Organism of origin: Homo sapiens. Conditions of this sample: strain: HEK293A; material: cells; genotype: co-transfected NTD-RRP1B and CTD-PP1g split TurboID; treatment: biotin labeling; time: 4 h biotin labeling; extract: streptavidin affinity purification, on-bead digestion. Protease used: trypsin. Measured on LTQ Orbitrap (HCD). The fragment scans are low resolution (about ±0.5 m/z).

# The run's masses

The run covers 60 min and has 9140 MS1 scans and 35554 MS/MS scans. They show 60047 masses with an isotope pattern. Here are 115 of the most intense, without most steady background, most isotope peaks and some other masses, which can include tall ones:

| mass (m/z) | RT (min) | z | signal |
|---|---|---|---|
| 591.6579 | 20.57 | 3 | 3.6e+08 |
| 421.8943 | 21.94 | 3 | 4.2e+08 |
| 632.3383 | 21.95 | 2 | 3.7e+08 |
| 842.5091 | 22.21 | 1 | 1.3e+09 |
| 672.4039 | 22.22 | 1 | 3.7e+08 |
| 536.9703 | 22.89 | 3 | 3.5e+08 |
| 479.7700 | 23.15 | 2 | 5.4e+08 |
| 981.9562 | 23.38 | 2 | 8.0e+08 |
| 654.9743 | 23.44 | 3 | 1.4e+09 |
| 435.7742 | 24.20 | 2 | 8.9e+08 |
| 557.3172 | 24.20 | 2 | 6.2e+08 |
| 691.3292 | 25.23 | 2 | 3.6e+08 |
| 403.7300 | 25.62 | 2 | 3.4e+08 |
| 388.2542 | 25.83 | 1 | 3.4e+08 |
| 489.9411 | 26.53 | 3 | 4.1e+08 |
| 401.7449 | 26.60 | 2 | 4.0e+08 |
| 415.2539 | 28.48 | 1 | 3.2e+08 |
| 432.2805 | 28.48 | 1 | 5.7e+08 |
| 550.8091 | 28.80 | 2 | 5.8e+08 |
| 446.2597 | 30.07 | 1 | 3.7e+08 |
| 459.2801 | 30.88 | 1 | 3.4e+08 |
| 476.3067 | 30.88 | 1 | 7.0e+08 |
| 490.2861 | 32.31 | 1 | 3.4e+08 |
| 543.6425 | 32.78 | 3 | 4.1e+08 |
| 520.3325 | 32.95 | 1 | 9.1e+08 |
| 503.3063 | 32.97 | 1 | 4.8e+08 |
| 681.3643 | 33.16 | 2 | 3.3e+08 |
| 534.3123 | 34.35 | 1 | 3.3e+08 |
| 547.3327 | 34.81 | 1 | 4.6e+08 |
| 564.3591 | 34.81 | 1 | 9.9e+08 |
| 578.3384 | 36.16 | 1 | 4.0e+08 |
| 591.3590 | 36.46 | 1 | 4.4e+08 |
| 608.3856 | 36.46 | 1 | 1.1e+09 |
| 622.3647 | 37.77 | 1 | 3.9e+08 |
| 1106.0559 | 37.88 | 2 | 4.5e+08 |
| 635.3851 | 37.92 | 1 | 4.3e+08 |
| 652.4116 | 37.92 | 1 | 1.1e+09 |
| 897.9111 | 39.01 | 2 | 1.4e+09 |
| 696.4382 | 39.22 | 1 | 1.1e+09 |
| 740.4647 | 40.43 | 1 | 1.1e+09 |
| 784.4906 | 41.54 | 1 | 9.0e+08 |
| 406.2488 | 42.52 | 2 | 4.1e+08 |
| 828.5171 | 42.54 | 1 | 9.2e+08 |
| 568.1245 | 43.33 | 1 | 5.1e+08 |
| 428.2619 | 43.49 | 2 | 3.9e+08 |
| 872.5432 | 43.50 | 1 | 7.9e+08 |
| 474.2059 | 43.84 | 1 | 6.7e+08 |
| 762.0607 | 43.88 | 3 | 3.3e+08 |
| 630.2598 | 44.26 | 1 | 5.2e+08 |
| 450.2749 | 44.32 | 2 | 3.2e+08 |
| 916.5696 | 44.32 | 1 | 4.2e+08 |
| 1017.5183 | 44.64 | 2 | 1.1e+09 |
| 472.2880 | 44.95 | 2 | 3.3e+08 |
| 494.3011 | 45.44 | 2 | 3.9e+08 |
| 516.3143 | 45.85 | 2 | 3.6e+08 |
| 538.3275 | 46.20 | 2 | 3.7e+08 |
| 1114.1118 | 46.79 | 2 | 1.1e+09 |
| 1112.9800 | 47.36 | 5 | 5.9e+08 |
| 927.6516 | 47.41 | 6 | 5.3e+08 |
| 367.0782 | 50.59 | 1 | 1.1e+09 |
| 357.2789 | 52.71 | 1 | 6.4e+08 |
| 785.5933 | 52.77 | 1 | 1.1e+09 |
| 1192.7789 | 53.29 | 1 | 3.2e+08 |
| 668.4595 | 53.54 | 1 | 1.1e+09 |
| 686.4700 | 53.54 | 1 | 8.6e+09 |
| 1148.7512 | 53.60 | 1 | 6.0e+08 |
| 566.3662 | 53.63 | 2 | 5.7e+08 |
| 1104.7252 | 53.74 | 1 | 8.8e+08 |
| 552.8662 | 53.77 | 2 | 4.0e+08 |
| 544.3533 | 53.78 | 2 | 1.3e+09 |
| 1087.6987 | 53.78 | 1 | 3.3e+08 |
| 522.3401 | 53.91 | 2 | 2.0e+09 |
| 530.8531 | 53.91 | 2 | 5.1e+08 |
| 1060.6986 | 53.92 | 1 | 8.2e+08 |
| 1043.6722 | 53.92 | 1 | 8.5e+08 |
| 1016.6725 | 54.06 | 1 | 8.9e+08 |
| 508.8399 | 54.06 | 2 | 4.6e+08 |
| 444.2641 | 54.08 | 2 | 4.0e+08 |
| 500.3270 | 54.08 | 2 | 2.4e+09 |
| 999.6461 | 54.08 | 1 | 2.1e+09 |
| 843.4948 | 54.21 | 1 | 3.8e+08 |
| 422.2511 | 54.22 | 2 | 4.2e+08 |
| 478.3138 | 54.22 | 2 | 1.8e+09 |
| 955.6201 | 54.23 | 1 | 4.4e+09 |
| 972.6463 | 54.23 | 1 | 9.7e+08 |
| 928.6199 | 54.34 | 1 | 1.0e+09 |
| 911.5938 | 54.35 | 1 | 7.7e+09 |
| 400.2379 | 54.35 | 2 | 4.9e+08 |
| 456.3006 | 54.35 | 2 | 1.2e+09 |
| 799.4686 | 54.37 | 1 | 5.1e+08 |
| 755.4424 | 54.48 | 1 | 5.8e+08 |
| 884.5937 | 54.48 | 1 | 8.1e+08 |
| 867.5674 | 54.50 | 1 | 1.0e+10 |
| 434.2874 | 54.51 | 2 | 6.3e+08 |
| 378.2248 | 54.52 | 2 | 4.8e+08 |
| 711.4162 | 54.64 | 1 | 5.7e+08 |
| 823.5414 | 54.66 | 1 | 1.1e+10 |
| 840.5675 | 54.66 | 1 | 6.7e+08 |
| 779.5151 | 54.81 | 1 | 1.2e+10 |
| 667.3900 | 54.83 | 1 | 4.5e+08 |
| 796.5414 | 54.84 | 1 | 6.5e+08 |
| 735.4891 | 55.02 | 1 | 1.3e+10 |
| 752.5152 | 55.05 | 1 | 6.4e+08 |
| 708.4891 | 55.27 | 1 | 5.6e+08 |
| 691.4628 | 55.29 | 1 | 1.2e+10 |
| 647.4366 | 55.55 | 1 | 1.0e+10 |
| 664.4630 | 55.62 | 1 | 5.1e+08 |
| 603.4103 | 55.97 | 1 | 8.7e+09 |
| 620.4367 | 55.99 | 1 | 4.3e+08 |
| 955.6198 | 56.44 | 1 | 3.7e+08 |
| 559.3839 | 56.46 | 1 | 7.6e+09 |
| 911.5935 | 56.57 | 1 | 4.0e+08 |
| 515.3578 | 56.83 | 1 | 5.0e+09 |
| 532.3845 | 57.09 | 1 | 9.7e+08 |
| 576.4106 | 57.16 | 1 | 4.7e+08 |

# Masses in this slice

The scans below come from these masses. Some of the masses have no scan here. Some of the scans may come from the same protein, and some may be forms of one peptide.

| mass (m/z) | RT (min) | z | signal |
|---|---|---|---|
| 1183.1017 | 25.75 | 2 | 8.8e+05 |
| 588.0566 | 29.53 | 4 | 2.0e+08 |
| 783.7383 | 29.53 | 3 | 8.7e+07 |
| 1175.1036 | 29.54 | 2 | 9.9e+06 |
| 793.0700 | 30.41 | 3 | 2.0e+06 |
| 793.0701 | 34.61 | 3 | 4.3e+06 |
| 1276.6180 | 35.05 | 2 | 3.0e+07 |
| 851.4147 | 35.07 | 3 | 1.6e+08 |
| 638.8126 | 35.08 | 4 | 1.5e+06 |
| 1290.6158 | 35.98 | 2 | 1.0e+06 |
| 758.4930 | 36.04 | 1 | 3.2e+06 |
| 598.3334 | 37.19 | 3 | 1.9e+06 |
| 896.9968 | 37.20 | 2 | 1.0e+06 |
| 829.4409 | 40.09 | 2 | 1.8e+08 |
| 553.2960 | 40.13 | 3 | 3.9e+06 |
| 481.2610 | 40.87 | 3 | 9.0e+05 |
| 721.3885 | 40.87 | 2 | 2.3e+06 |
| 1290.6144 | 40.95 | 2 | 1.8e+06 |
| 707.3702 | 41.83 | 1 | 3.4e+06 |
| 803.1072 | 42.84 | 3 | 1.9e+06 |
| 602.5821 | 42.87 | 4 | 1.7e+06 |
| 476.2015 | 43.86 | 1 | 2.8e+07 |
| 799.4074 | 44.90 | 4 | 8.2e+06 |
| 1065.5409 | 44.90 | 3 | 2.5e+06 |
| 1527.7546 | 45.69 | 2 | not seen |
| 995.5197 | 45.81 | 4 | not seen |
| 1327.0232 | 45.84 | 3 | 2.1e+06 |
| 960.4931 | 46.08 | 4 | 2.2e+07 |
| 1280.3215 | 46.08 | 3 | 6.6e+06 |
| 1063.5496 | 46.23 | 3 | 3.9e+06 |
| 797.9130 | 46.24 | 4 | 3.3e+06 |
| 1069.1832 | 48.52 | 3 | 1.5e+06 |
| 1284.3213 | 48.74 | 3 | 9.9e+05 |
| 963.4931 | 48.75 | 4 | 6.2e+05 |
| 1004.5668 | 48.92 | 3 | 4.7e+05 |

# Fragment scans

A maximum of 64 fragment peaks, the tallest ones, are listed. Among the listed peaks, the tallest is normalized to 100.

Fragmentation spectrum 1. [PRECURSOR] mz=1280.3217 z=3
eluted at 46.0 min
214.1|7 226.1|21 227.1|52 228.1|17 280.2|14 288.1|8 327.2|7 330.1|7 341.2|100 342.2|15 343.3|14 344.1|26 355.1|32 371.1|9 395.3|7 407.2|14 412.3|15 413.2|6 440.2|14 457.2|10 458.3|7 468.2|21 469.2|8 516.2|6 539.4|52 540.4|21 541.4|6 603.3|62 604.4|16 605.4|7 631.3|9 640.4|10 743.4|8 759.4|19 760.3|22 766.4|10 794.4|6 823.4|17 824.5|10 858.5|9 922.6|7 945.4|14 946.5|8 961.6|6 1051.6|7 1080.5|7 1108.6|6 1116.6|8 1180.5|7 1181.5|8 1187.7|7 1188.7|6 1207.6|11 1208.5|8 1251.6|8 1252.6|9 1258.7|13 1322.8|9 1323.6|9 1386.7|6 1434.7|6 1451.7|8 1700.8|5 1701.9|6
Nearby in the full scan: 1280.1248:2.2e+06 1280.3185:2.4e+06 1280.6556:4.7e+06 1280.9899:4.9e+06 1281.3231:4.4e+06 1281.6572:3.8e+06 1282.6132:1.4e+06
Matched peaks:
  407.2 y3+ +M(+15.99)IK
  603.3 y5+ +PV
  766.4 y6+ +Y
  823.4 y7+ +G
  922.6 y8+ +V
  1051.6 y9+ +E
  1180.5 y10+ +E
  1251.6 y11+ +A
  1322.8 y12+ +A
  1700.8 y30++
  227.1 b2+ +IL
  341.2 b3+ +N
  440.2 b4+ +V
  794.4 b7+ +PQE
  945.4 b16++
  1181.5 b10-H2O+
  412.3 a4+ or y7++
  604.4 y5+ M+1
  824.5 y7+ M+1
  1323.6 y12+ M+1
Peptide candidates:
1. ILNVPQELYEKGYVKDVDDGLQAAEEVGYPVM(+15.99)IK - 0.90
Protein: Acetyl-CoA carboxylase 1 (ACACA, Q13085)

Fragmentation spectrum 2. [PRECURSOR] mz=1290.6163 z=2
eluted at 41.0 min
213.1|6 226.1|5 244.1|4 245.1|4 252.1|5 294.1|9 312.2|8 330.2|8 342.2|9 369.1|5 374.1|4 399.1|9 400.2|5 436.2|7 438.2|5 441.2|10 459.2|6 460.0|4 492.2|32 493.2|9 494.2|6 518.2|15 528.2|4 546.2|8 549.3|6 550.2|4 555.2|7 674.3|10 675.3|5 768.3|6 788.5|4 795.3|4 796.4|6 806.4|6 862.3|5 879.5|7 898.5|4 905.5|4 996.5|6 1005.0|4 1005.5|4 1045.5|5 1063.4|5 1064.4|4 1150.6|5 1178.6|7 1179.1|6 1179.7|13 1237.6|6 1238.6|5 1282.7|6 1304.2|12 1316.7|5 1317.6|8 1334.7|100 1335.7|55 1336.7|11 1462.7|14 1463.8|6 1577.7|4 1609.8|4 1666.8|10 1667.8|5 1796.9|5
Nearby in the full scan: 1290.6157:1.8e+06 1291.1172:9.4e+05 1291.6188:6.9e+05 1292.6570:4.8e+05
Matched peaks:
  436.2 y3+ +NFR
  549.3 y4+ +L
  806.4 y6+ +QE
  905.5 y7+ +V
  1063.4 y9+ +GT
  1150.6 y10+ +S
  1237.6 y11+ +S
  1334.7 y12+ +P
  1462.7 y13+ +K
  1609.8 y14+ +F
  1666.8 y15+ +G
  898.5 y16++ +E
  330.2 b3+ +(+27.99)-ITS
  459.2 b4+ +E
  1045.5 y9-H2O+
  1316.7 y12-H2O+
  1317.6 y12-NH3+
  796.4 y14-H2O++
  226.1 b2-NH3+
  312.2 b3-H2O+
  441.2 b4-H2O+
  555.2 b5-H2O+
  768.3 b7-NH3+
  1064.4 y9+ M+1
  1238.6 y11+ M+1
  1335.7 y12+ M+1
  1463.8 y13+ M+1
  1667.8 y15+ M+1
Peptide candidates:
1. (+27.99)-ITSENPDEGFKPSSGTVQELNFR - 0.65
2. ITS(+27.99)ENPDEGFKPSSGTVQELNFR - 0.15
3. IT(+27.99)SENPDEGFKPSSGTVQELNFR - 0.10
These differ only in where the modification sits.
Protein: Acetyl-CoA carboxylase 1 (ACACA, Q13085) (or a close relative)

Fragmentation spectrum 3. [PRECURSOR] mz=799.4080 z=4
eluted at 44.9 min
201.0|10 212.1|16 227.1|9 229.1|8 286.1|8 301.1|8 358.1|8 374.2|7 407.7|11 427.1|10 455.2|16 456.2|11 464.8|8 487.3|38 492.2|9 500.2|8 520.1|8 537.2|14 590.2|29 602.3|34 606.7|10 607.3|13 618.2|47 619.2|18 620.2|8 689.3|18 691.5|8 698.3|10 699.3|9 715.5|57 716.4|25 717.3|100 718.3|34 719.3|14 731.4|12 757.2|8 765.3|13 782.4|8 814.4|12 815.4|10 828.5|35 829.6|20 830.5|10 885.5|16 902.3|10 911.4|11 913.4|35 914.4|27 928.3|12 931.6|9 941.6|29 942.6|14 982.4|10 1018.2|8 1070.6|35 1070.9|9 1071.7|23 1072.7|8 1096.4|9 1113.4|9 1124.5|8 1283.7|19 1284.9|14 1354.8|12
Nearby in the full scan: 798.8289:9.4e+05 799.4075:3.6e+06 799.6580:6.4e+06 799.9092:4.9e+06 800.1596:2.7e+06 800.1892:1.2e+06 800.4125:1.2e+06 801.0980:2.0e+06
Matched peaks:
  374.2 y3+ +AKR
  487.3 y4+ +I
  602.3 y5+ +D
  715.5 y6+ +L
  828.5 y7+ +I
  941.6 y8+ +L
  1070.6 y9+ +E
  1283.7 y11+ +NV
  1354.8 y12+ +A
  455.2 b4+
  618.2 b5+ +Y
  717.3 b6+ +V
  814.4 b7+ +P
  407.7 b7++
  913.4 b8+ +V
  1124.5 b11+ +PGG
  782.4 b15++
  286.1 y2-NH3+
  427.1 a4+
  590.2 a5+
  689.3 a6+
  885.5 a8+
  619.2 b5+ M+1
  716.4 y6+ M+1
  718.3 b6+ M+1
  829.6 y7+ M+1
  942.6 y8+ M+1
  1284.9 y11+ M+1
Peptide candidates:
1. MADHYVPVPGGPNNNNYANVELILDIAKR - 0.99
Protein: Acetyl-CoA carboxylase 1 (ACACA, Q13085)

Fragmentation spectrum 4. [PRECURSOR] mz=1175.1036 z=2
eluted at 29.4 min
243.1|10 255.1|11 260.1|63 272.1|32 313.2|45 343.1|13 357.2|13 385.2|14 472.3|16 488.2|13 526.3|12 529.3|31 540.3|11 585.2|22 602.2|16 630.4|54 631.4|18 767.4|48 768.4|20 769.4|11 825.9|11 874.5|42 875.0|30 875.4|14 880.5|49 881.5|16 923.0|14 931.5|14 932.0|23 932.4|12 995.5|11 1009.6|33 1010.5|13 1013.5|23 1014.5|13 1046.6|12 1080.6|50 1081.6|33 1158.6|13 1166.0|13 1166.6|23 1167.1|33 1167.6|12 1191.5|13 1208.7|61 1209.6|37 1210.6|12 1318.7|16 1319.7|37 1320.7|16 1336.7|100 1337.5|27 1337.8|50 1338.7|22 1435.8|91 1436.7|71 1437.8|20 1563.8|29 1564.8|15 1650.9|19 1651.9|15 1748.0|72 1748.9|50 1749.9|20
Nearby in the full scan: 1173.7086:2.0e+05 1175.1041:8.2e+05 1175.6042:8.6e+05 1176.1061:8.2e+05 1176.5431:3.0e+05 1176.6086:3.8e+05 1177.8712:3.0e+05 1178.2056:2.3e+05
Matched peaks:
  272.1 y2+ +PR
  385.2 y3+ +L
  472.3 y4+ +S
  529.3 y5+ +G
  630.4 y6+ +T
  767.4 y7+ +H
  880.5 y8+ +L
  1009.6 y9+ +E
  1080.6 y10+ +A
  1208.7 y11+ +Q
  1336.7 y12+ +Q
  1435.8 y13+ +V
  1563.8 y14+ +K
  1650.9 y15+ +S
  825.9 y15++
  1748.0 y16+ +P
  874.5 y16++
  932.0 y17++ +N
  260.1 b2+ +MQ
  488.2 b4+ +LD
  602.2 b5+ +N
  1013.5 b9+
  255.1 y2-NH3+
  1191.5 y11-NH3+
  1318.7 y12-H2O+
  1319.7 y12-NH3+
  243.1 b2-NH3+
  585.2 b5-NH3+
  995.5 b9-H2O+
  1166.0 parent-H2O++
  631.4 y6+ M+1
  881.5 y8+ M+1
  1010.5 y9+ M+1
  1014.5 b9+ M+1
  1081.6 y10+ M+1
  1209.6 y11+ M+1
  1320.7 y12-NH3+ M+1
  1337.5 y12+ M+1
  1436.7 y13+ M+1
  1564.8 y14+ M+1
  1651.9 y15+ M+1
  1748.9 y16+ M+1
Peptide candidates:
1. MQLDNPSKVQQAELHTGSLPR - 0.99
Protein: Acetyl-CoA carboxylase 1 (ACACA, Q13085)

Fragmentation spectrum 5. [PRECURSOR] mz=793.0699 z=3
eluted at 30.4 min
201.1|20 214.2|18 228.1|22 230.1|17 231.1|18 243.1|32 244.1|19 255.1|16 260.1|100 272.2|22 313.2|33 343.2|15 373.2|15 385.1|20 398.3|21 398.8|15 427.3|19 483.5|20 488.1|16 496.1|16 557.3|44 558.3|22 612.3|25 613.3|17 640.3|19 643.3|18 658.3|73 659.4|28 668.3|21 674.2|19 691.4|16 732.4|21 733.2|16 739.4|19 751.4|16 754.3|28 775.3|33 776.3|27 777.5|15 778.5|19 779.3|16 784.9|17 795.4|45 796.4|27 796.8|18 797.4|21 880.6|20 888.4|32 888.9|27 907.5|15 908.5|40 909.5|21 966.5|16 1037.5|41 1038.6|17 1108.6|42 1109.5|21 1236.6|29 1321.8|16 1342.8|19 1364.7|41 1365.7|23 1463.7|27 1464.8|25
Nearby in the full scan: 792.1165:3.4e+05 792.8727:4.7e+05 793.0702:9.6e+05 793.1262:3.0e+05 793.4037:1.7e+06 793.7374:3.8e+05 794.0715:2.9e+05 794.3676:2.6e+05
Compared with scan 4, the neutral mass is about 28.00 Da heavier. Shared peaks include scan 4's b2+, b4+, y2+ and y3+. Moved by the same mass: scan 4's y5+ to 557.3, y6+ to 658.3, y7+ to 795.4, y8+ to 908.5, y9+ to 1037.5.
Matched peaks:
  272.2 y2+ +PR
  385.1 y3+ +L
  557.3 y5+ +GS(+27.99)
  658.3 y6+ +T
  795.4 y7+ +H
  398.3 y7++
  908.5 y8+ +L
  1037.5 y9+ +E
  1108.6 y10+ +A
  1236.6 y11+ +Q
  1364.7 y12+ +Q
  1463.7 y13+ +V
  732.4 y13++
  796.8 y14++ +K
  888.4 y16++ +PS
  260.1 b2+ +MQ
  373.2 b3+ +L
  488.1 b4+ +D
  640.3 y6-H2O+
  243.1 b2-NH3+
  659.4 y6+ M+1
  909.5 y8+ M+1
  1038.6 y9+ M+1
  1109.5 y10+ M+1
  1365.7 y12+ M+1
  1464.8 y13+ M+1
Peptide candidates:
1. MQLDNPSKVQQAELHTGS(+27.99)LPR - 0.85
2. other - 0.15
Protein: Acetyl-CoA carboxylase 1 (ACACA, Q13085)

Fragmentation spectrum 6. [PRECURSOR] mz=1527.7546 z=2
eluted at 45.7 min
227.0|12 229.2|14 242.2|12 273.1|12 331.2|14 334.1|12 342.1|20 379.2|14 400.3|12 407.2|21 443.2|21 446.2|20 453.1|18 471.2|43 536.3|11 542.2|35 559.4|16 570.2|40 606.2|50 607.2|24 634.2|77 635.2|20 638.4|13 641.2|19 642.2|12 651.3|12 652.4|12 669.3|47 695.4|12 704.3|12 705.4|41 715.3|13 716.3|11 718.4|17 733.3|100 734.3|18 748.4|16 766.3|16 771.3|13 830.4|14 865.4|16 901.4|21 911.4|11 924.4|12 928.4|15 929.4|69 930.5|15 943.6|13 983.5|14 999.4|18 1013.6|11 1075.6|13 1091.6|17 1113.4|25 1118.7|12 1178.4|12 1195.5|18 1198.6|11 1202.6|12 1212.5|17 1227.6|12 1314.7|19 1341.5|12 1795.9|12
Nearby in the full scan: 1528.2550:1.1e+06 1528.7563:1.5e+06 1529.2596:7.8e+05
Matched peaks:
  331.2 y3+ +IAK
  446.2 y4+ +D
  559.4 y5+ +L
  1013.6 y9+
  1198.6 y11+ +AN
  334.1 b3+ +M(+15.99)AD
  471.2 b4+ +H
  634.2 b5+ +Y
  733.3 b6+ +V
  830.4 b7+ +P
  929.4 b8+ +V
  453.1 b4-H2O+
  715.3 b6-H2O+
  911.4 b8-H2O+
  443.2 a4+
  606.2 a5+
  705.4 a6+
  901.4 a8+
  635.2 b5+ M+1
  734.3 b6+ M+1
  930.5 b8+ M+1
Peptide candidates:
1. M(+15.99)ADHYVPVPGGPNNNNYANVELILDIAK - 0.90
Protein: Acetyl-CoA carboxylase 1 (ACACA, Q13085)

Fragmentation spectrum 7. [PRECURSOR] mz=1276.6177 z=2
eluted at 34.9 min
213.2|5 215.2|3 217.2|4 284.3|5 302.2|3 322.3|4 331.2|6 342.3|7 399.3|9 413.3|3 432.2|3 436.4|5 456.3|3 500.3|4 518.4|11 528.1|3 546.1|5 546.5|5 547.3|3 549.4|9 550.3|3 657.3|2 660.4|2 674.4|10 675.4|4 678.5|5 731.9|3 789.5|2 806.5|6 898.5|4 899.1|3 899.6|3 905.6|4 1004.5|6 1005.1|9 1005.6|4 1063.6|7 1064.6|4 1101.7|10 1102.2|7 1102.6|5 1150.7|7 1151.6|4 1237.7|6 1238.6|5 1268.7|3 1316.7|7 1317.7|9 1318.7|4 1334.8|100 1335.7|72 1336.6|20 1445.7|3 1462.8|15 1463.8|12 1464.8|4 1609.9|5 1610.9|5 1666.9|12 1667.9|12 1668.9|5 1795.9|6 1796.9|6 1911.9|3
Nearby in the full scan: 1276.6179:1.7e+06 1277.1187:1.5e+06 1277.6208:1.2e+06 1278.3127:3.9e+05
Matched peaks:
  322.3 y2+ +FR
  436.4 y3+ +N
  549.4 y4+ +L
  678.5 y5+ +E
  806.5 y6+ +Q
  905.6 y7+ +V
  1063.6 y9+ +GT
  1150.7 y10+ +S
  1237.7 y11+ +S
  1334.8 y12+ +P
  1462.8 y13+ +K
  731.9 y13++
  1609.9 y14+ +F
  1666.9 y15+ +G
  1795.9 y16+ +E
  898.5 y16++
  1004.5 y18++ +PD
  215.2 b2+ +IT
  302.2 b3+ +S
  660.4 y5-H2O+
  789.5 y6-NH3+
  1316.7 y12-H2O+
  1317.7 y12-NH3+
  1445.7 y13-NH3+
  284.3 b3-H2O+
  413.3 b4-H2O+
  550.3 y4+ M+1
  1064.6 y9+ M+1
  1151.6 y10+ M+1
  1238.6 y11+ M+1
  1318.7 y12-NH3+ M+1
  1335.7 y12+ M+1
  1463.8 y13+ M+1
  1610.9 y14+ M+1
  1667.9 y15+ M+1
  1796.9 y16+ M+1
Peptide candidates:
1. ITSENPDEGFKPSSGTVQELNFR - 0.99
Protein: Acetyl-CoA carboxylase 1 (ACACA, Q13085) (or a close relative)

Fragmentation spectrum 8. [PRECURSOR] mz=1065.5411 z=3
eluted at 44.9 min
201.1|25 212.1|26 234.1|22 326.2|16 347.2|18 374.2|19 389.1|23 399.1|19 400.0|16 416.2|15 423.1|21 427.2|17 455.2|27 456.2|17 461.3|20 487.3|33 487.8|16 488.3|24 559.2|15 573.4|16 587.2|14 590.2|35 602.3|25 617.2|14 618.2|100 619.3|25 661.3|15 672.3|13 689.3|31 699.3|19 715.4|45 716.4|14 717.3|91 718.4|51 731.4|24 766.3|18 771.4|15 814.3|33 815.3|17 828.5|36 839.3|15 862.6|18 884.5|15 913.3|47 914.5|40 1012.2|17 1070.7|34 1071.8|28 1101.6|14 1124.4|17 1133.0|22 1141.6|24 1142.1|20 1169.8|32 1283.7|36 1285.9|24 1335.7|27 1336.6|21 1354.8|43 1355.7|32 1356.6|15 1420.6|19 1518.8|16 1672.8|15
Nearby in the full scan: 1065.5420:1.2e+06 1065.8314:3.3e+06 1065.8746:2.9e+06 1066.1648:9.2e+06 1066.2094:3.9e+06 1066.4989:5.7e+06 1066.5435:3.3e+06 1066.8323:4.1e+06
The same neutral mass as scan 3, at another charge and at about the same time. The peaks in common include scan 3's y3+, y4+, y5+, y6+, y7+, y9+, y11+ and y12+.
Matched peaks:
  374.2 y3+ +AKR
  487.3 y4+ +I
  602.3 y5+ +D
  715.4 y6+ +L
  828.5 y7+ +I
  1070.7 y9+ +EL
  1169.8 y10+ +V
  1283.7 y11+ +N
  1354.8 y12+ +A
  1141.6 y21++
  455.2 b4+
  618.2 b5+ +Y
  717.3 b6+ +V
  814.3 b7+ +P
  913.3 b8+ +V
  1124.4 b11+ +PGG
  1335.7 b13+ +PN
  839.3 b16++ +NNN
  699.3 b6-H2O+
  590.2 a5+
  689.3 a6+
  619.3 b5+ M+1
  716.4 y6+ M+1
  718.4 b6+ M+1
  815.3 b7+ M+1
  1071.8 y9+ M+1
  1336.6 b13+ M+1
  1355.7 y12+ M+1
Peptide candidates:
1. MADHYVPVPGGPNNNNYANVELILDIAKR - 0.99
Protein: Acetyl-CoA carboxylase 1 (ACACA, Q13085)

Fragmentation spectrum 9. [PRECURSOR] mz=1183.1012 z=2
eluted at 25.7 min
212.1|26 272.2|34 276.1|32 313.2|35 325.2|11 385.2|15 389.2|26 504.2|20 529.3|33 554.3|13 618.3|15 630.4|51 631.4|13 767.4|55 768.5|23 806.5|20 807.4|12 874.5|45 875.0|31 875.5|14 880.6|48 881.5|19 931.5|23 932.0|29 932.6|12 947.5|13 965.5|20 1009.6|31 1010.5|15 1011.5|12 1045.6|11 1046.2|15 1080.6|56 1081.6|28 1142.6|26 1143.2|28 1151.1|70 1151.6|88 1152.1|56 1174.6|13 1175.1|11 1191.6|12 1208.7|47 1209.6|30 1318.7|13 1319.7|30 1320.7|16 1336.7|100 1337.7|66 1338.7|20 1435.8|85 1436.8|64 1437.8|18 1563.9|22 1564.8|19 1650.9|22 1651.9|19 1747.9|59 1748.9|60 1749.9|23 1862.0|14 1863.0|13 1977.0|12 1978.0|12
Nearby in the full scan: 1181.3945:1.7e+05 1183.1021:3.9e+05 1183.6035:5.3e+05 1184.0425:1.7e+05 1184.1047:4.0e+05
Compared with scan 4, this peptide measures about 16.00 Da heavier. Recurring here: that scan's y11+, y12+, y13+, y14+, y15+, y16+, y16++ and y17++. Shifted by that mass: that scan's b2+ to 276.1, b4+ to 504.2, b5+ to 618.3.
Matched peaks:
  272.2 y2+ +PR
  385.2 y3+ +L
  529.3 y5+ +GS
  630.4 y6+ +T
  767.4 y7+ +H
  880.6 y8+ +L
  1009.6 y9+ +E
  1080.6 y10+ +A
  1208.7 y11+ +Q
  1336.7 y12+ +Q
  1435.8 y13+ +V
  1563.9 y14+ +K
  1650.9 y15+ +S
  1747.9 y16+ +P
  874.5 y16++
  1862.0 y17+ +N
  931.5 y17++
  1977.0 y18+ +D
  1045.6 y19++ +L
  276.1 b2+ +M(+15.99)Q
  389.2 b3+ +L
  504.2 b4+ +D
  618.3 b5+ +N
  947.5 b17++
  1191.6 y11-NH3+
  1318.7 y12-H2O+
  1319.7 y12-NH3+
  631.4 y6+ M+1
  768.5 y7+ M+1
  881.5 y8+ M+1
  1010.5 y9+ M+1
  1081.6 y10+ M+1
  1209.6 y11+ M+1
  1320.7 y12-NH3+ M+1
  1337.7 y12+ M+1
  1436.8 y13+ M+1
  1564.8 y14+ M+1
  1651.9 y15+ M+1
  1748.9 y16+ M+1
  1863.0 y17+ M+1
  1978.0 y18+ M+1
Peptide candidates:
1. M(+15.99)QLDNPSKVQQAELHTGSLPR - 0.99
Protein: Acetyl-CoA carboxylase 1 (ACACA, Q13085)

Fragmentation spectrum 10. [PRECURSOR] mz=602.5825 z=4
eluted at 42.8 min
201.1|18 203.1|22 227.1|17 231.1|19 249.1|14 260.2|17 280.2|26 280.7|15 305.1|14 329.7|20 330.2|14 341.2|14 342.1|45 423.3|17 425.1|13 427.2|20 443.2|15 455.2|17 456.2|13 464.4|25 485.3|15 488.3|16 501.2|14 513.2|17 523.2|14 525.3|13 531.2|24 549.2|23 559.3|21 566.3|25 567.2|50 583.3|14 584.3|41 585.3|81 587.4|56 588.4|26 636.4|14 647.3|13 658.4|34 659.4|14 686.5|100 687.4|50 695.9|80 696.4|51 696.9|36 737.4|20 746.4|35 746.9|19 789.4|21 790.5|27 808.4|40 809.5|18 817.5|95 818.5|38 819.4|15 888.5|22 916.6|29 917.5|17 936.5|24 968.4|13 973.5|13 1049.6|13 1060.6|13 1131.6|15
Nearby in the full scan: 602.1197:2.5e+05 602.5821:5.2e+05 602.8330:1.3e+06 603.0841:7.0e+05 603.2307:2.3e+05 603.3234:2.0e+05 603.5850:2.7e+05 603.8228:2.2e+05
Matched peaks:
  260.2 y2+ +IK
  423.3 y3+ +Y
  737.4 y6+ +NAE
  808.4 y7+ +A
  936.5 y8+ +K
  1049.6 y9+ +L
  583.3 y10++ +D
  647.3 y11++ +E
  695.9 y12++ +P
  746.4 y13++ +T
  341.2 b3+ +AIR
  488.3 b4+ +F
  587.4 b5+ +V
  686.5 b6+ +V
  817.5 b7+ +M
  916.6 b8+ +V
  790.5 y7-H2O+
  559.3 a5+
  658.4 a6+
  888.5 a8+
  588.4 b5+ M+1
  687.4 b6+ M+1
  809.5 y7+ M+1
  818.5 b7+ M+1
  917.5 b8+ M+1
Peptide candidates:
1. AIRFVVMVTPEDLKANAEYIK - 0.99
Protein: Acetyl-CoA carboxylase 1 (ACACA, Q13085) (or a close relative)

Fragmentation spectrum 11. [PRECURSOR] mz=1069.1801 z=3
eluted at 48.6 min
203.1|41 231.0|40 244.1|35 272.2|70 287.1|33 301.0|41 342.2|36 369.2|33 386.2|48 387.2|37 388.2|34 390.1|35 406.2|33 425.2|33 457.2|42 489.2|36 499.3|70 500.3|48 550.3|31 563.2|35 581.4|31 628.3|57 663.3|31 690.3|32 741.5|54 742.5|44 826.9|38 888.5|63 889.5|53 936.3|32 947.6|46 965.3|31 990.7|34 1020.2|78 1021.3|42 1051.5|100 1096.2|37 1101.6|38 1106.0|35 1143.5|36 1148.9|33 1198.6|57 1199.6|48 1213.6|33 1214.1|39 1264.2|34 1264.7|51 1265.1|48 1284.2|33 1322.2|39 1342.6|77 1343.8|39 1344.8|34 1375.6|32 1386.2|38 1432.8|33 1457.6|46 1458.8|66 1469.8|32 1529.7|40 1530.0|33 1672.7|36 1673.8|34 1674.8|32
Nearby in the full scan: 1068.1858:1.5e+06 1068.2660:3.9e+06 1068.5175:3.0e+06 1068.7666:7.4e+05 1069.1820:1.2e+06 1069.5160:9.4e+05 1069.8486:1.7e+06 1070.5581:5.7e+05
Matched peaks:
  272.2 y2+ +PR
  386.2 y3+ +N
  499.3 y4+ +L
  628.3 y5+ +E
  741.5 y6+ +L
  888.5 y7+ +F
  1051.5 y8+ +Y
  1198.6 y9+ +F
  1342.6 y11+ +GS
  1457.6 y12+ +D
  1672.7 y14+ +SQ
  231.0 b2+ +MV
  550.3 b5+ +GYV
  690.3 b7-H2O+
  1458.8 b26-H2O++
  203.1 a2+
  1199.6 y9+ M+1
  1673.8 y14+ M+1
Peptide candidates:
1. MVGYVSAGTVEYLYSQDGSFYFLELNPR - 0.99
Protein: Acetyl-CoA carboxylase 1 (ACACA, Q13085)

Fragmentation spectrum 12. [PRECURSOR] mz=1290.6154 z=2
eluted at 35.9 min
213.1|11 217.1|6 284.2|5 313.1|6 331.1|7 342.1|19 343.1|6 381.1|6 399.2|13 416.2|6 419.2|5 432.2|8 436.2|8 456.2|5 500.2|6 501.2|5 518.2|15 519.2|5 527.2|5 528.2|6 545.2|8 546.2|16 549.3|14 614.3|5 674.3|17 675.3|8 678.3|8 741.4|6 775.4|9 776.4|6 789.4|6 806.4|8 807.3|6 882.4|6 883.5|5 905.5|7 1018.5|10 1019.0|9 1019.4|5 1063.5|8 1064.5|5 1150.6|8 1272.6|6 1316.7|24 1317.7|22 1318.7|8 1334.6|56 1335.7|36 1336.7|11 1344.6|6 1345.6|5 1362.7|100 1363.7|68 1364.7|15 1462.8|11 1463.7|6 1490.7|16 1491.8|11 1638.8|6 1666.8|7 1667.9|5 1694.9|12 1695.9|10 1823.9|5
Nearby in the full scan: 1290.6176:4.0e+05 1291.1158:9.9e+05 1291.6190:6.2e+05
Matched peaks:
  436.2 y3+ +NFR
  549.3 y4+ +L
  678.3 y5+ +E
  806.4 y6+ +Q
  905.5 y7+ +V
  1063.5 y9+ +GT
  1150.6 y10+ +S
  1362.7 y12+ +PS(+27.99)
  1490.7 y13+ +K
  1694.9 y15+ +GF
  1823.9 y16+ +E
  1018.5 y18++ +PD
  545.2 b5+
  419.2 y3-NH3+
  789.4 y6-NH3+
  1344.6 y12-H2O+
  284.2 b3-H2O+
  527.2 b5-H2O+
  528.2 b5-NH3+
  614.3 a6+
  1064.5 y9+ M+1
  1363.7 y12+ M+1
  1491.8 y13+ M+1
  1695.9 y15+ M+1
Peptide candidates:
1. ITSENPDEGFKPS(+27.99)SGTVQELNFR - 0.40
2. ITSENPDEGFK(+27.99)PSSGTVQELNFR - 0.40
3. ITSENPDEGFKPSS(+27.99)GTVQELNFR - 0.05
4. other - 0.15
These differ only in where the modification sits.
Protein: Acetyl-CoA carboxylase 1 (ACACA, Q13085) (or a close relative)

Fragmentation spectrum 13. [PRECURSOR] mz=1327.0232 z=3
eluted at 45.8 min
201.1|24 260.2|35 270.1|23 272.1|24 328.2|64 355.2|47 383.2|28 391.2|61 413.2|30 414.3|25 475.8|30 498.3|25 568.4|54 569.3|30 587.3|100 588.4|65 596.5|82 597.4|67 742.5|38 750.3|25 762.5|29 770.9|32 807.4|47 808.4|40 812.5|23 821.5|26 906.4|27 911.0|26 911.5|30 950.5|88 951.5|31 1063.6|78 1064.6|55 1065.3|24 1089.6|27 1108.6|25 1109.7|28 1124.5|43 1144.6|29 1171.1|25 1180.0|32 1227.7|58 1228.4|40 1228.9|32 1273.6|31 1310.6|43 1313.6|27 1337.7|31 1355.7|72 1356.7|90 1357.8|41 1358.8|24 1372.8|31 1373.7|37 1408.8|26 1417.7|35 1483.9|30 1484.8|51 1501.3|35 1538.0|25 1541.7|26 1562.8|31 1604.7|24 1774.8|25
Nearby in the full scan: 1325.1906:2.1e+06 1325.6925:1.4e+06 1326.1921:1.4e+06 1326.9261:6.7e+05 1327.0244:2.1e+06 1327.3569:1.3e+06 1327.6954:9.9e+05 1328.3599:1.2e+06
Matched peaks:
  260.2 y2+ +IK
  391.2 y3+ +M
  587.3 y5+ +PV
  750.3 y6+ +Y
  807.4 y7+ +G
  906.4 y8+ +V
  1604.7 y15+
  270.1 b2+ +RI
  383.2 b3+ +L
  596.5 b5+ +NV
  821.5 b7+ +PQ
  950.5 b8+ +E
  475.8 b8++
  1063.6 b9+ +L
  1355.7 b11+ +YE
  1483.9 b12+ +K
  742.5 b12++
  770.9 b13++ +G
  1273.6 b22++
  1337.7 b23++ +Q
  1372.8 b24++ +A
  1417.7 y13-NH3+
  355.2 a3+
  951.5 b8+ M+1
  1064.6 b9+ M+1
Peptide candidates:
1. RILNVPQELYEKGYVKDVDDGLQAAEEVGYPVMIK - 0.99
Protein: Acetyl-CoA carboxylase 1 (ACACA, Q13085)

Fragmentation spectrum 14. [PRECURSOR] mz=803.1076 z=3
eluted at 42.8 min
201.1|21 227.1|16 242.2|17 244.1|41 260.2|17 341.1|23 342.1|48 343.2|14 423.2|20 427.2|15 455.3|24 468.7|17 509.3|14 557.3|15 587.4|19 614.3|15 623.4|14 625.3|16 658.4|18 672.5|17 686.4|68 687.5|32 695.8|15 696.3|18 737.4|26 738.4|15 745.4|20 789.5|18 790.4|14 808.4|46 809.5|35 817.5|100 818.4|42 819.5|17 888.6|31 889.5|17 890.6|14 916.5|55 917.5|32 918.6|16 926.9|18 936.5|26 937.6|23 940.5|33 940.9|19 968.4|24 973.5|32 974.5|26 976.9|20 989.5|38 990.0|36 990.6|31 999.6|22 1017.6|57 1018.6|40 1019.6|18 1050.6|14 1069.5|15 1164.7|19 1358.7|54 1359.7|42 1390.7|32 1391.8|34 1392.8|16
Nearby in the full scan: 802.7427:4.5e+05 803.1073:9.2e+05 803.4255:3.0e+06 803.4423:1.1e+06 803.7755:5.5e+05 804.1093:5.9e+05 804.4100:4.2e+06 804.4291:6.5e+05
The same neutral mass as scan 10, at another charge and at about the same time. The peaks in common include scan 10's b7+, b8+, y2+, y3+, y6+, y7+, y8+ and y12++.
Matched peaks:
  260.2 y2+ +IK
  423.2 y3+ +Y
  623.4 y5+ +AE
  737.4 y6+ +N
  808.4 y7+ +A
  936.5 y8+ +K
  468.7 y8++
  1164.7 y10+ +DL
  1390.7 y12+ +PE
  696.3 y12++
  341.1 b3+ +AIR
  587.4 b5+ +FV
  686.4 b6+ +V
  817.5 b7+ +M
  916.5 b8+ +V
  1017.6 b9+ +T
  509.3 b9++
  1358.7 b12+ +PED
  242.2 y2-H2O+
  999.6 b9-H2O+
  658.4 a6+
  789.5 a7+
  888.6 a8+
  687.5 b6+ M+1
  738.4 y6+ M+1
  818.4 b7+ M+1
  917.5 b8+ M+1
  1018.6 b9+ M+1
  1359.7 b12+ M+1
  1391.8 y12+ M+1
Peptide candidates:
1. AIRFVVMVTPEDLKANAEYIK - 0.99
Protein: Acetyl-CoA carboxylase 1 (ACACA, Q13085) (or a close relative)

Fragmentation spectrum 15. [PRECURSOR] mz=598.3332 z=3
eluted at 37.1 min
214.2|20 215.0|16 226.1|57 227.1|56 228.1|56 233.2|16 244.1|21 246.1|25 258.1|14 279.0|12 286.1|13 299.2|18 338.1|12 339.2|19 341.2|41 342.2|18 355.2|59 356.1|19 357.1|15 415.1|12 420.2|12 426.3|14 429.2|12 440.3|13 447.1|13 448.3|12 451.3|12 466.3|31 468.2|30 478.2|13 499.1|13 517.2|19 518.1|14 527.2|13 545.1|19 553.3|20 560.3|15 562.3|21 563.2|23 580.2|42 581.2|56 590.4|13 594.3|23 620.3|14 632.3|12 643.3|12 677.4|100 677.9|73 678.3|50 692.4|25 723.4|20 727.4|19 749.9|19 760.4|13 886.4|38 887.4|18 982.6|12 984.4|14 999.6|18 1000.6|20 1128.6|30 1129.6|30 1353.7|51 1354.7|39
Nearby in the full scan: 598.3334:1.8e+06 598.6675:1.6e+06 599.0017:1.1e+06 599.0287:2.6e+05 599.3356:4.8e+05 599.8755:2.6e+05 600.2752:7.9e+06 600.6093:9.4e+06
Against scan 1, the neutral mass is about 2045.97 Da lighter. Recurring here: scan 1's b3+ and b4+. Moved by the same mass, divided by the ion's charge: that scan's y30++ to 677.4 (y11++ here).
Matched peaks:
  246.1 y2+ +VK
  466.3 y4+ +GY
  594.3 y5+ +K
  723.4 y6+ +E
  886.4 y7+ +Y
  999.6 y8+ +L
  1128.6 y9+ +E
  1353.7 y11+ +PQ
  677.4 y11++
  727.4 y12++ +V
  341.2 b3+ +ILN
  440.3 b4+ +V
  887.4 y7+ M+1
  1354.7 y11+ M+1
Peptide candidates:
1. ILNVPQELYEKGYVK - 0.99
Protein: Acetyl-CoA carboxylase 1 (ACACA, Q13085)

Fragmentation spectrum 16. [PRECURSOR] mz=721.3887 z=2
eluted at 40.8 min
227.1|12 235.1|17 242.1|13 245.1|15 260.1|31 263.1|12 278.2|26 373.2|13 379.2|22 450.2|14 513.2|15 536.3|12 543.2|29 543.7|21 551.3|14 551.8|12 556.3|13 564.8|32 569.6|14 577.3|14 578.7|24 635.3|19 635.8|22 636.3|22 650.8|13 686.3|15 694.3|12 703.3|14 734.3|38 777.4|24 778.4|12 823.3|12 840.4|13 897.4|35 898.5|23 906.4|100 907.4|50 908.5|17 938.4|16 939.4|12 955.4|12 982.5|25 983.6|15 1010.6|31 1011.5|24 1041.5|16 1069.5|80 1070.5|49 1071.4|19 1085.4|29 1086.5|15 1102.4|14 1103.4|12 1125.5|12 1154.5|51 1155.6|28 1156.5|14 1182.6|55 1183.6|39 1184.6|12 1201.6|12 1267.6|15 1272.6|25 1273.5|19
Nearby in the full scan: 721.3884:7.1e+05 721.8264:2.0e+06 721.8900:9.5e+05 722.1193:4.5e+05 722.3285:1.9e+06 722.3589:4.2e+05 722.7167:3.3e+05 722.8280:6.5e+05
Matched peaks:
  260.1 y2+ +IK
  373.2 y3+ +L
  536.3 y4+ +Y
  577.3 b5+
  777.4 b7+ +TV
  906.4 b8+ +E
  1069.5 b9+ +Y
  1182.6 b10+ +L
  242.1 y2-H2O+
  1041.5 a9+
  1267.6 a11+
  778.4 b7+ M+1
  907.4 b8+ M+1
  1070.5 b9+ M+1
  1183.6 b10+ M+1
Peptide candidates:
1. GDFRTTVEYLIK - 0.99
Protein: Acetyl-CoA carboxylase 1 (ACACA, Q13085)

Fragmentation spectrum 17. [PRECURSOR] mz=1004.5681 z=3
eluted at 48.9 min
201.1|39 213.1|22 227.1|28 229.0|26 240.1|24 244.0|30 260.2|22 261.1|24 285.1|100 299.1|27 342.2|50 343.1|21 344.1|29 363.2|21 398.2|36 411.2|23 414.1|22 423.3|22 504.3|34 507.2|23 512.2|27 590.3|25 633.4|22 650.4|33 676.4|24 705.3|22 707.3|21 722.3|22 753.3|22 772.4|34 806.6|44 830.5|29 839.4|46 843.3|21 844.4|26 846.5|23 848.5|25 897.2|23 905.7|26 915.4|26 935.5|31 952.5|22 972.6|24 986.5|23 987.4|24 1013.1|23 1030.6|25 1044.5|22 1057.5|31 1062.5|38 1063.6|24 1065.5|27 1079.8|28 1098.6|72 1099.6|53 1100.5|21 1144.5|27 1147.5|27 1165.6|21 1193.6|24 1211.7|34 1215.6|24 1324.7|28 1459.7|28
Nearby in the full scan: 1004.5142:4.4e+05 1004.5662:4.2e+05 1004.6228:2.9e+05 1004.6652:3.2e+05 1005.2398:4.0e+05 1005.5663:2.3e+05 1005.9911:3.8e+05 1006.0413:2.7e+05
Matched peaks:
  260.2 y2+ +LK
  650.4 y5+ +KYV
  806.6 y7+ +GV
  935.5 y8+ +E
  1098.6 y9+ +Y
  1211.7 y10+ +I
  1324.7 y11+ +L
  285.1 b3+ +GQV
  398.2 b4+ +L
  1030.6 b10+
  1144.5 b11+ +N
  1459.7 b14+ +TVD
  844.4 b16++ +VE
  342.2 y3-NH3+
  504.3 y4-H2O+
  633.4 y5-NH3+
  1193.6 y10-H2O+
  1099.6 y9+ M+1
Peptide candidates:
1. GQVLPAHTLLNTVDVELIYEGVKYVLK - 0.90
Protein: Acetyl-CoA carboxylase 1 (ACACA, Q13085)

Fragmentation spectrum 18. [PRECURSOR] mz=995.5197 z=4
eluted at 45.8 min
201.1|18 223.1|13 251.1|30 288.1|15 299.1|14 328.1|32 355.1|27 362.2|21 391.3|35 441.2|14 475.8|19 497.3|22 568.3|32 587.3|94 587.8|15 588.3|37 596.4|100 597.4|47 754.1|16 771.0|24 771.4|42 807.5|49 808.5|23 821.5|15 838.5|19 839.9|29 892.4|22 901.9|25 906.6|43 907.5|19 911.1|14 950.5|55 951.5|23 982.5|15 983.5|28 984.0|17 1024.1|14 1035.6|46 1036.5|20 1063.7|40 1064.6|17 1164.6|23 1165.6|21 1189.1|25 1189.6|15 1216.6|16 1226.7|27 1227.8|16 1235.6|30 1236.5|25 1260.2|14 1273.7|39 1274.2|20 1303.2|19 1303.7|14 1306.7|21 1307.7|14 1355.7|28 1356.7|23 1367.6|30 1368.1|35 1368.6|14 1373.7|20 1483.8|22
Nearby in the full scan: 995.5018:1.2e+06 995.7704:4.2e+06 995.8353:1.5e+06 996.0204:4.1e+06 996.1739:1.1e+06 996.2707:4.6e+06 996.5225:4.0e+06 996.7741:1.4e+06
The same neutral mass as scan 13, in a different charge state and at about the same time. The peaks in common include that scan's b9+, b11+, b12+, b13++, y3+, y5+, y7+ and y8+.
Matched peaks:
  391.3 y3+ +MIK
  587.3 y5+ +PV
  807.5 y7+ +GY
  906.6 y8+ +V
  1035.6 y9+ +E
  1164.6 y10+ +E
  1235.6 y11+ +A
  1306.7 y12+ +A
  497.3 b4+
  596.4 b5+ +V
  821.5 b7+ +PQ
  950.5 b8+ +E
  475.8 b8++
  1063.7 b9+ +L
  1226.7 b10+ +Y
  1355.7 b11+ +E
  1483.8 b12+ +K
  771.4 b13++ +G
  901.9 b15++ +YV
  1216.6 b21++
  982.5 b26+++
  1303.7 y24-H2O++
  597.4 b5+ M+1
  808.5 y7+ M+1
  907.5 y8+ M+1
  951.5 b8+ M+1
  1036.5 y9+ M+1
  1064.6 b9+ M+1
  1165.6 y10+ M+1
  1227.8 b10+ M+1
  1236.5 y11+ M+1
  1307.7 y12+ M+1
  1356.7 b11+ M+1
Peptide candidates:
1. RILNVPQELYEKGYVKDVDDGLQAAEEVGYPVMIK - 0.99
Protein: Acetyl-CoA carboxylase 1 (ACACA, Q13085)

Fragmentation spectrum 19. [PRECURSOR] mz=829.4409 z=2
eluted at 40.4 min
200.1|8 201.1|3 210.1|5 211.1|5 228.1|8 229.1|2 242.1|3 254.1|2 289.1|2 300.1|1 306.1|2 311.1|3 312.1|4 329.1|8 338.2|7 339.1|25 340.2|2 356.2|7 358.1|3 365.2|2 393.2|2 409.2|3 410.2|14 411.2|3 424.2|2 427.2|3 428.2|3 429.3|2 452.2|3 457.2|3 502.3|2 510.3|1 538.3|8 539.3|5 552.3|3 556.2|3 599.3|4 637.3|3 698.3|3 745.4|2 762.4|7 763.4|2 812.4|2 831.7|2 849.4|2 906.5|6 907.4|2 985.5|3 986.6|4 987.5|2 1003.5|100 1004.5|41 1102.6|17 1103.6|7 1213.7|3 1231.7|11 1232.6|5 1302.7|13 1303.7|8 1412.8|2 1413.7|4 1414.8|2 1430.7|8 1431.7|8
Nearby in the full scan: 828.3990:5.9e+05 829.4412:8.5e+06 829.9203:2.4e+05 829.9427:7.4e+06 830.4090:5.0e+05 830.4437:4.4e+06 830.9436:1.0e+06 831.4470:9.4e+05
Matched peaks:
  306.1 y2+ +MR
  552.3 y4+ +FV
  762.4 y6+ +PI
  849.4 y7+ +S
  906.5 y8+ +G
  1003.5 y9+ +P
  502.3 y9++
  1102.6 y10+ +V
  1231.7 y11+ +E
  1302.7 y12+ +A
  1430.7 y13+ +Q
  228.1 b2+ +QV
  356.2 b3+ +Q
  427.2 b4+ +A
  556.2 b5+ +E
  289.1 y2-NH3+
  745.4 y6-NH3+
  985.5 y9-H2O+
  1213.7 y11-H2O+
  1413.7 y13-NH3+
  210.1 b2-H2O+
  338.2 b3-H2O+
  339.1 b3-NH3+
  409.2 b4-H2O+
  410.2 b4-NH3+
  538.3 b5-H2O+
  637.3 b6-H2O+
  200.1 a2+
  411.2 b4-NH3+ M+1
  763.4 y6+ M+1
  907.4 y8+ M+1
  1004.5 y9+ M+1
  1103.6 y10+ M+1
  1232.6 y11+ M+1
  1303.7 y12+ M+1
  1414.8 y13-NH3+ M+1
  1431.7 y13+ M+1
Peptide candidates:
1. QVQAEVPGSPIFVMR - 0.99
Protein: Acetyl-CoA carboxylase 1 (ACACA, Q13085)

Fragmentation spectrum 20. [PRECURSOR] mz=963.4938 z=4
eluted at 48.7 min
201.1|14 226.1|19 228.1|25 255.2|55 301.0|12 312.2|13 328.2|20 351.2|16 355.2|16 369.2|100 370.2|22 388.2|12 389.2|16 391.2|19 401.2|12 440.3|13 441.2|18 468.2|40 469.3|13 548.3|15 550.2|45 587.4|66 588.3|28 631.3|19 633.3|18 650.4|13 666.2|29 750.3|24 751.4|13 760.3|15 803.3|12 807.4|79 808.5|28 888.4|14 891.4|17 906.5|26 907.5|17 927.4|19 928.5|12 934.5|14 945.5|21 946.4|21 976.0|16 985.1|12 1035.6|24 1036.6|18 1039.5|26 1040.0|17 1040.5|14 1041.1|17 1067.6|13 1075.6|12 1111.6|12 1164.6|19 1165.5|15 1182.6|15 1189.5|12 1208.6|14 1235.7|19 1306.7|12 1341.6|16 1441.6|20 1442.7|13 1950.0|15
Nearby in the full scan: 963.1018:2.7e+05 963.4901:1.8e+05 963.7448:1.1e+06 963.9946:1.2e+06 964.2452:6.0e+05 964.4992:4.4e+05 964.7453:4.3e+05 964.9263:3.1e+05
Matched peaks: nothing assigned
Peptide candidates: no peptide assigned

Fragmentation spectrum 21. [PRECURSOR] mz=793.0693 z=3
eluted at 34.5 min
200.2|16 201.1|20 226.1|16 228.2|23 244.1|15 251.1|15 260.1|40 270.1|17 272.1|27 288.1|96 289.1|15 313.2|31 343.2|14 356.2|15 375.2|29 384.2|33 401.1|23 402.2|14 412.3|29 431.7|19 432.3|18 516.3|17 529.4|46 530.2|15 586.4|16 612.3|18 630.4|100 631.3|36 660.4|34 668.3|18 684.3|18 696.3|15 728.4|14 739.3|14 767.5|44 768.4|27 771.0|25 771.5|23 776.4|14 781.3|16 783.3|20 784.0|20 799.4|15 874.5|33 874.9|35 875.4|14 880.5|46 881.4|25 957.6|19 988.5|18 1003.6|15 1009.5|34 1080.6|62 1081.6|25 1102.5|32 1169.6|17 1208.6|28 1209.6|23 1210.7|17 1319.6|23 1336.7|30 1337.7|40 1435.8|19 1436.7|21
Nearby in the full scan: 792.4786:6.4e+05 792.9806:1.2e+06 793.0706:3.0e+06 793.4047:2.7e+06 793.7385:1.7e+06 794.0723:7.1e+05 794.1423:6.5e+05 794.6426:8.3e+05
Relative to scan 4, this peptide measures about 27.99 Da heavier. Shared peaks include scan 4's y6+, y7+, y8+, y9+, y10+, y11+, y12+ and y13+. Shifted by that mass: that scan's b2+ to 288.1, b4+ to 516.3.
Matched peaks:
  272.1 y2+ +PR
  529.4 y5+ +GSL
  630.4 y6+ +T
  767.5 y7+ +H
  880.5 y8+ +L
  1009.5 y9+ +E
  1080.6 y10+ +A
  1208.6 y11+ +Q
  1336.7 y12+ +Q
  1435.8 y13+ +V
  288.1 b2+ +(+27.99)-MQ
  401.1 b3+ +L
  516.3 b4+ +D
  1169.6 b10+
  1319.6 y12-NH3+
  270.1 b2-H2O+
  260.1 a2+
  384.2 b3-NH3+ or y7++
  612.3 b5-H2O+ or y6-H2O+
  874.5 y16++ or b15++
  530.2 y5+ M+1
  631.3 y6+ M+1
  768.4 y7+ M+1
  881.4 y8+ M+1
  1081.6 y10+ M+1
  1209.6 y11+ M+1
Peptide candidates:
1. (+27.99)-MQLDNPSKVQQAELHTGSLPR - 0.80
2. other - 0.20
Protein: Acetyl-CoA carboxylase 1 (ACACA, Q13085), if the peptide is right

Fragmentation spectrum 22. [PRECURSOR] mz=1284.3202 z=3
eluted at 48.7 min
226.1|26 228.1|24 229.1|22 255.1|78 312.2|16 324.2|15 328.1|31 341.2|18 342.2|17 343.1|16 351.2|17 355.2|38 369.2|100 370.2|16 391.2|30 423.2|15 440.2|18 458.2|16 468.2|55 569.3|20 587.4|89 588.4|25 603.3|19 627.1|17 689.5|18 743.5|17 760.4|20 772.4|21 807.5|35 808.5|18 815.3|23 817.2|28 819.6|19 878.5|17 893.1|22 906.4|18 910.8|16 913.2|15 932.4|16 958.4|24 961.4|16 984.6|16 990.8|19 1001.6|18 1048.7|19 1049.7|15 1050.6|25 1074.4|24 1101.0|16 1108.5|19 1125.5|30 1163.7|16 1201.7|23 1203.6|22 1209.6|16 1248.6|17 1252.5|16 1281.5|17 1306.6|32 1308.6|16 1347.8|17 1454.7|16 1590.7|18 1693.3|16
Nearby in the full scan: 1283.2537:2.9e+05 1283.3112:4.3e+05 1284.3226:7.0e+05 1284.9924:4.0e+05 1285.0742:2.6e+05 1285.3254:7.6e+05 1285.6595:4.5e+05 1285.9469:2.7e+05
Matched peaks:
  391.2 y3+ +MIK
  587.4 y5+ +PV
  807.5 y7+ +GY
  906.4 y8+ +V
  1306.6 y12+
  1248.6 y23++
  255.1 b2+ +(+27.99)-IL
  369.2 b3+ +N
  468.2 b4+ +V
  1308.6 b23++
  569.3 y5-H2O+
  958.4 y18-H2O++
  351.2 b3-H2O+
  341.2 a3+
  440.2 a4+
  1209.6 b10-H2O+ or b21++
  370.2 b3+ M+1
  588.4 y5+ M+1
  808.5 y7+ M+1
Peptide candidates:
1. (+27.99)-ILNVPQELYEKGYVKDVDDGLQAAEEVGYPVMIK - 0.35
2. other - 0.65
Protein: Acetyl-CoA carboxylase 1 (ACACA, Q13085), if the peptide is right

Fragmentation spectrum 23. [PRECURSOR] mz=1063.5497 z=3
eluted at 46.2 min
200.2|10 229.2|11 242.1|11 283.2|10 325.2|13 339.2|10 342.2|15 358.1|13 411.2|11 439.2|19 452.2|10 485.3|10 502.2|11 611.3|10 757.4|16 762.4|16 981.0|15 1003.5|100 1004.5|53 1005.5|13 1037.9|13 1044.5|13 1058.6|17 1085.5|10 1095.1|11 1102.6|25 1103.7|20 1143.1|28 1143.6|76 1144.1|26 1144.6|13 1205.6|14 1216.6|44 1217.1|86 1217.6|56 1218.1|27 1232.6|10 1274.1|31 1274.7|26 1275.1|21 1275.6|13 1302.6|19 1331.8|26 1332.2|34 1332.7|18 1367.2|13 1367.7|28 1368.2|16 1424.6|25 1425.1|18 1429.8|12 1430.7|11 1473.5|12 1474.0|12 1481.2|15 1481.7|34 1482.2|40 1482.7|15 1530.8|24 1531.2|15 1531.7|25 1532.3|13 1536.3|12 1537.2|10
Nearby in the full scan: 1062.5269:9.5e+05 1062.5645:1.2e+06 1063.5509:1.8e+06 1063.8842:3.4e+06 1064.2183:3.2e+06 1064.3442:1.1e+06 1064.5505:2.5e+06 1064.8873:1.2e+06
Relative to scan 19, the neutral mass is about 1530.76 Da heavier. Recurring here: that scan's y6+, y9+, y9++, y10+ and y12+.
Matched peaks:
  762.4 y6+
  1003.5 y9+ +PGS
  502.2 y9++
  1102.6 y10+ +V
  1302.6 y12+ +AE
  981.0 y17++
  1037.9 y18++ +L
  1143.1 y20++ +PN
  1217.1 y21++ +F
  1274.1 y22++ +D
  1331.8 y23++ +D
  1367.2 y24++ +A
  1424.6 y25++ +N
  1481.7 y26++ +N
  1530.8 y27++ +V
  342.2 b3+ +KVN
  757.4 b7+
  1531.7 b13+
  325.2 b3-NH3+
  439.2 b4-NH3+
  200.2 a2+
  1004.5 y9+ M+1
  1103.7 y10+ M+1
Peptide candidates:
1. KVNNADDFPNLFRQVQAEVPGSPIFVMR - 0.99
Protein: Acetyl-CoA carboxylase 1 (ACACA, Q13085)

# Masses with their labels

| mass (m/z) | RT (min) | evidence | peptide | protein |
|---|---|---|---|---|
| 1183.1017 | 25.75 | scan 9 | M(+15.99)QLDNPSKVQQAELHTGSLPR | ACACA |
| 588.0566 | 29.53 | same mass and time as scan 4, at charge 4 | MQLDNPSKVQQAELHTGSLPR | ACACA |
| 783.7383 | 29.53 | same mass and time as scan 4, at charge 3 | MQLDNPSKVQQAELHTGSLPR | ACACA |
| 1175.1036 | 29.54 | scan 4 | MQLDNPSKVQQAELHTGSLPR | ACACA |
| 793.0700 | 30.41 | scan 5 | MQLDNPSKVQQAELHTGS(+27.99)LPR | ACACA |
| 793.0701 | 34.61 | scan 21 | (+27.99)-MQLDNPSKVQQAELHTGSLPR (uncertain) | ACACA, if the peptide is right |
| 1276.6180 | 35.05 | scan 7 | ITSENPDEGFKPSSGTVQELNFR | ACACA (or a close relative) |
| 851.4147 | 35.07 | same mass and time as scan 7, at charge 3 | ITSENPDEGFKPSSGTVQELNFR | ACACA (or a close relative) |
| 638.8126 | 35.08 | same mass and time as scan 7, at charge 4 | ITSENPDEGFKPSSGTVQELNFR | ACACA (or a close relative) |
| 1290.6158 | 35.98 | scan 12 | ITSENPDEGFKPS(+27.99)SGTVQELNFR (site uncertain) | ACACA (or a close relative) |
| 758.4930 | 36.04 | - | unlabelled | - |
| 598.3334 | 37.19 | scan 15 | ILNVPQELYEKGYVK | ACACA |
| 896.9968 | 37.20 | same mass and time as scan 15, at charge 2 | ILNVPQELYEKGYVK | ACACA |
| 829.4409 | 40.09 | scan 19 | QVQAEVPGSPIFVMR | ACACA |
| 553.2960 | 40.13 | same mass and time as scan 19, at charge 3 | QVQAEVPGSPIFVMR | ACACA |
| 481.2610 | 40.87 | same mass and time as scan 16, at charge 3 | GDFRTTVEYLIK | ACACA |
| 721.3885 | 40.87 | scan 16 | GDFRTTVEYLIK | ACACA |
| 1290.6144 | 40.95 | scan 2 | (+27.99)-ITSENPDEGFKPSSGTVQELNFR (site uncertain) | ACACA (or a close relative) |
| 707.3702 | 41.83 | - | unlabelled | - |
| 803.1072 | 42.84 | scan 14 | AIRFVVMVTPEDLKANAEYIK | ACACA (or a close relative) |
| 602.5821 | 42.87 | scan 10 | AIRFVVMVTPEDLKANAEYIK | ACACA (or a close relative) |
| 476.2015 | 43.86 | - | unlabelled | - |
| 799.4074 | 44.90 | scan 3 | MADHYVPVPGGPNNNNYANVELILDIAKR | ACACA |
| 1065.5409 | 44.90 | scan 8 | MADHYVPVPGGPNNNNYANVELILDIAKR | ACACA |
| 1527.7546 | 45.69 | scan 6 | M(+15.99)ADHYVPVPGGPNNNNYANVELILDIAK | ACACA |
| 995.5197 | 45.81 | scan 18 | RILNVPQELYEKGYVKDVDDGLQAAEEVGYPVMIK | ACACA |
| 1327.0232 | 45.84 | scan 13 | RILNVPQELYEKGYVKDVDDGLQAAEEVGYPVMIK | ACACA |
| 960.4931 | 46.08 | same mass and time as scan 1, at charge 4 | ILNVPQELYEKGYVKDVDDGLQAAEEVGYPVM(+15.99)IK | ACACA |
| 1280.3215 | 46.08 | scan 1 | ILNVPQELYEKGYVKDVDDGLQAAEEVGYPVM(+15.99)IK | ACACA |
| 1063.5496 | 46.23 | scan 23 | KVNNADDFPNLFRQVQAEVPGSPIFVMR | ACACA |
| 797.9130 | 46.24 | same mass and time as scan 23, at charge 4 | KVNNADDFPNLFRQVQAEVPGSPIFVMR | ACACA |
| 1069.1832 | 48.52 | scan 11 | MVGYVSAGTVEYLYSQDGSFYFLELNPR | ACACA |
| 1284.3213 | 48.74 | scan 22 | (+27.99)-ILNVPQELYEKGYVKDVDDGLQAAEEVGYPVMIK (only a guess) | ACACA, if the peptide is right |
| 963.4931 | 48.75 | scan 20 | unlabelled | - |
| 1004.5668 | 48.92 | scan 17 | GQVLPAHTLLNTVDVELIYEGVKYVLK | ACACA |

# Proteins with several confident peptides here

- Scans 1, 2, 3, 4, 5, 6, 7, 8, 9, 10, 11, 12, 13, 14, 15, 16, 17, 18, 19 and 23: 13 peptides of Acetyl-CoA carboxylase 1 (ACACA, Q13085). These scans cover residues 150-199, 277-311, 323-350, 414-441, 510-532, 585-596, 658-684 and 818-838 of its 2346 residues. 2 of the peptides could also come from a close relative. Scans 21 and 22 may belong here too.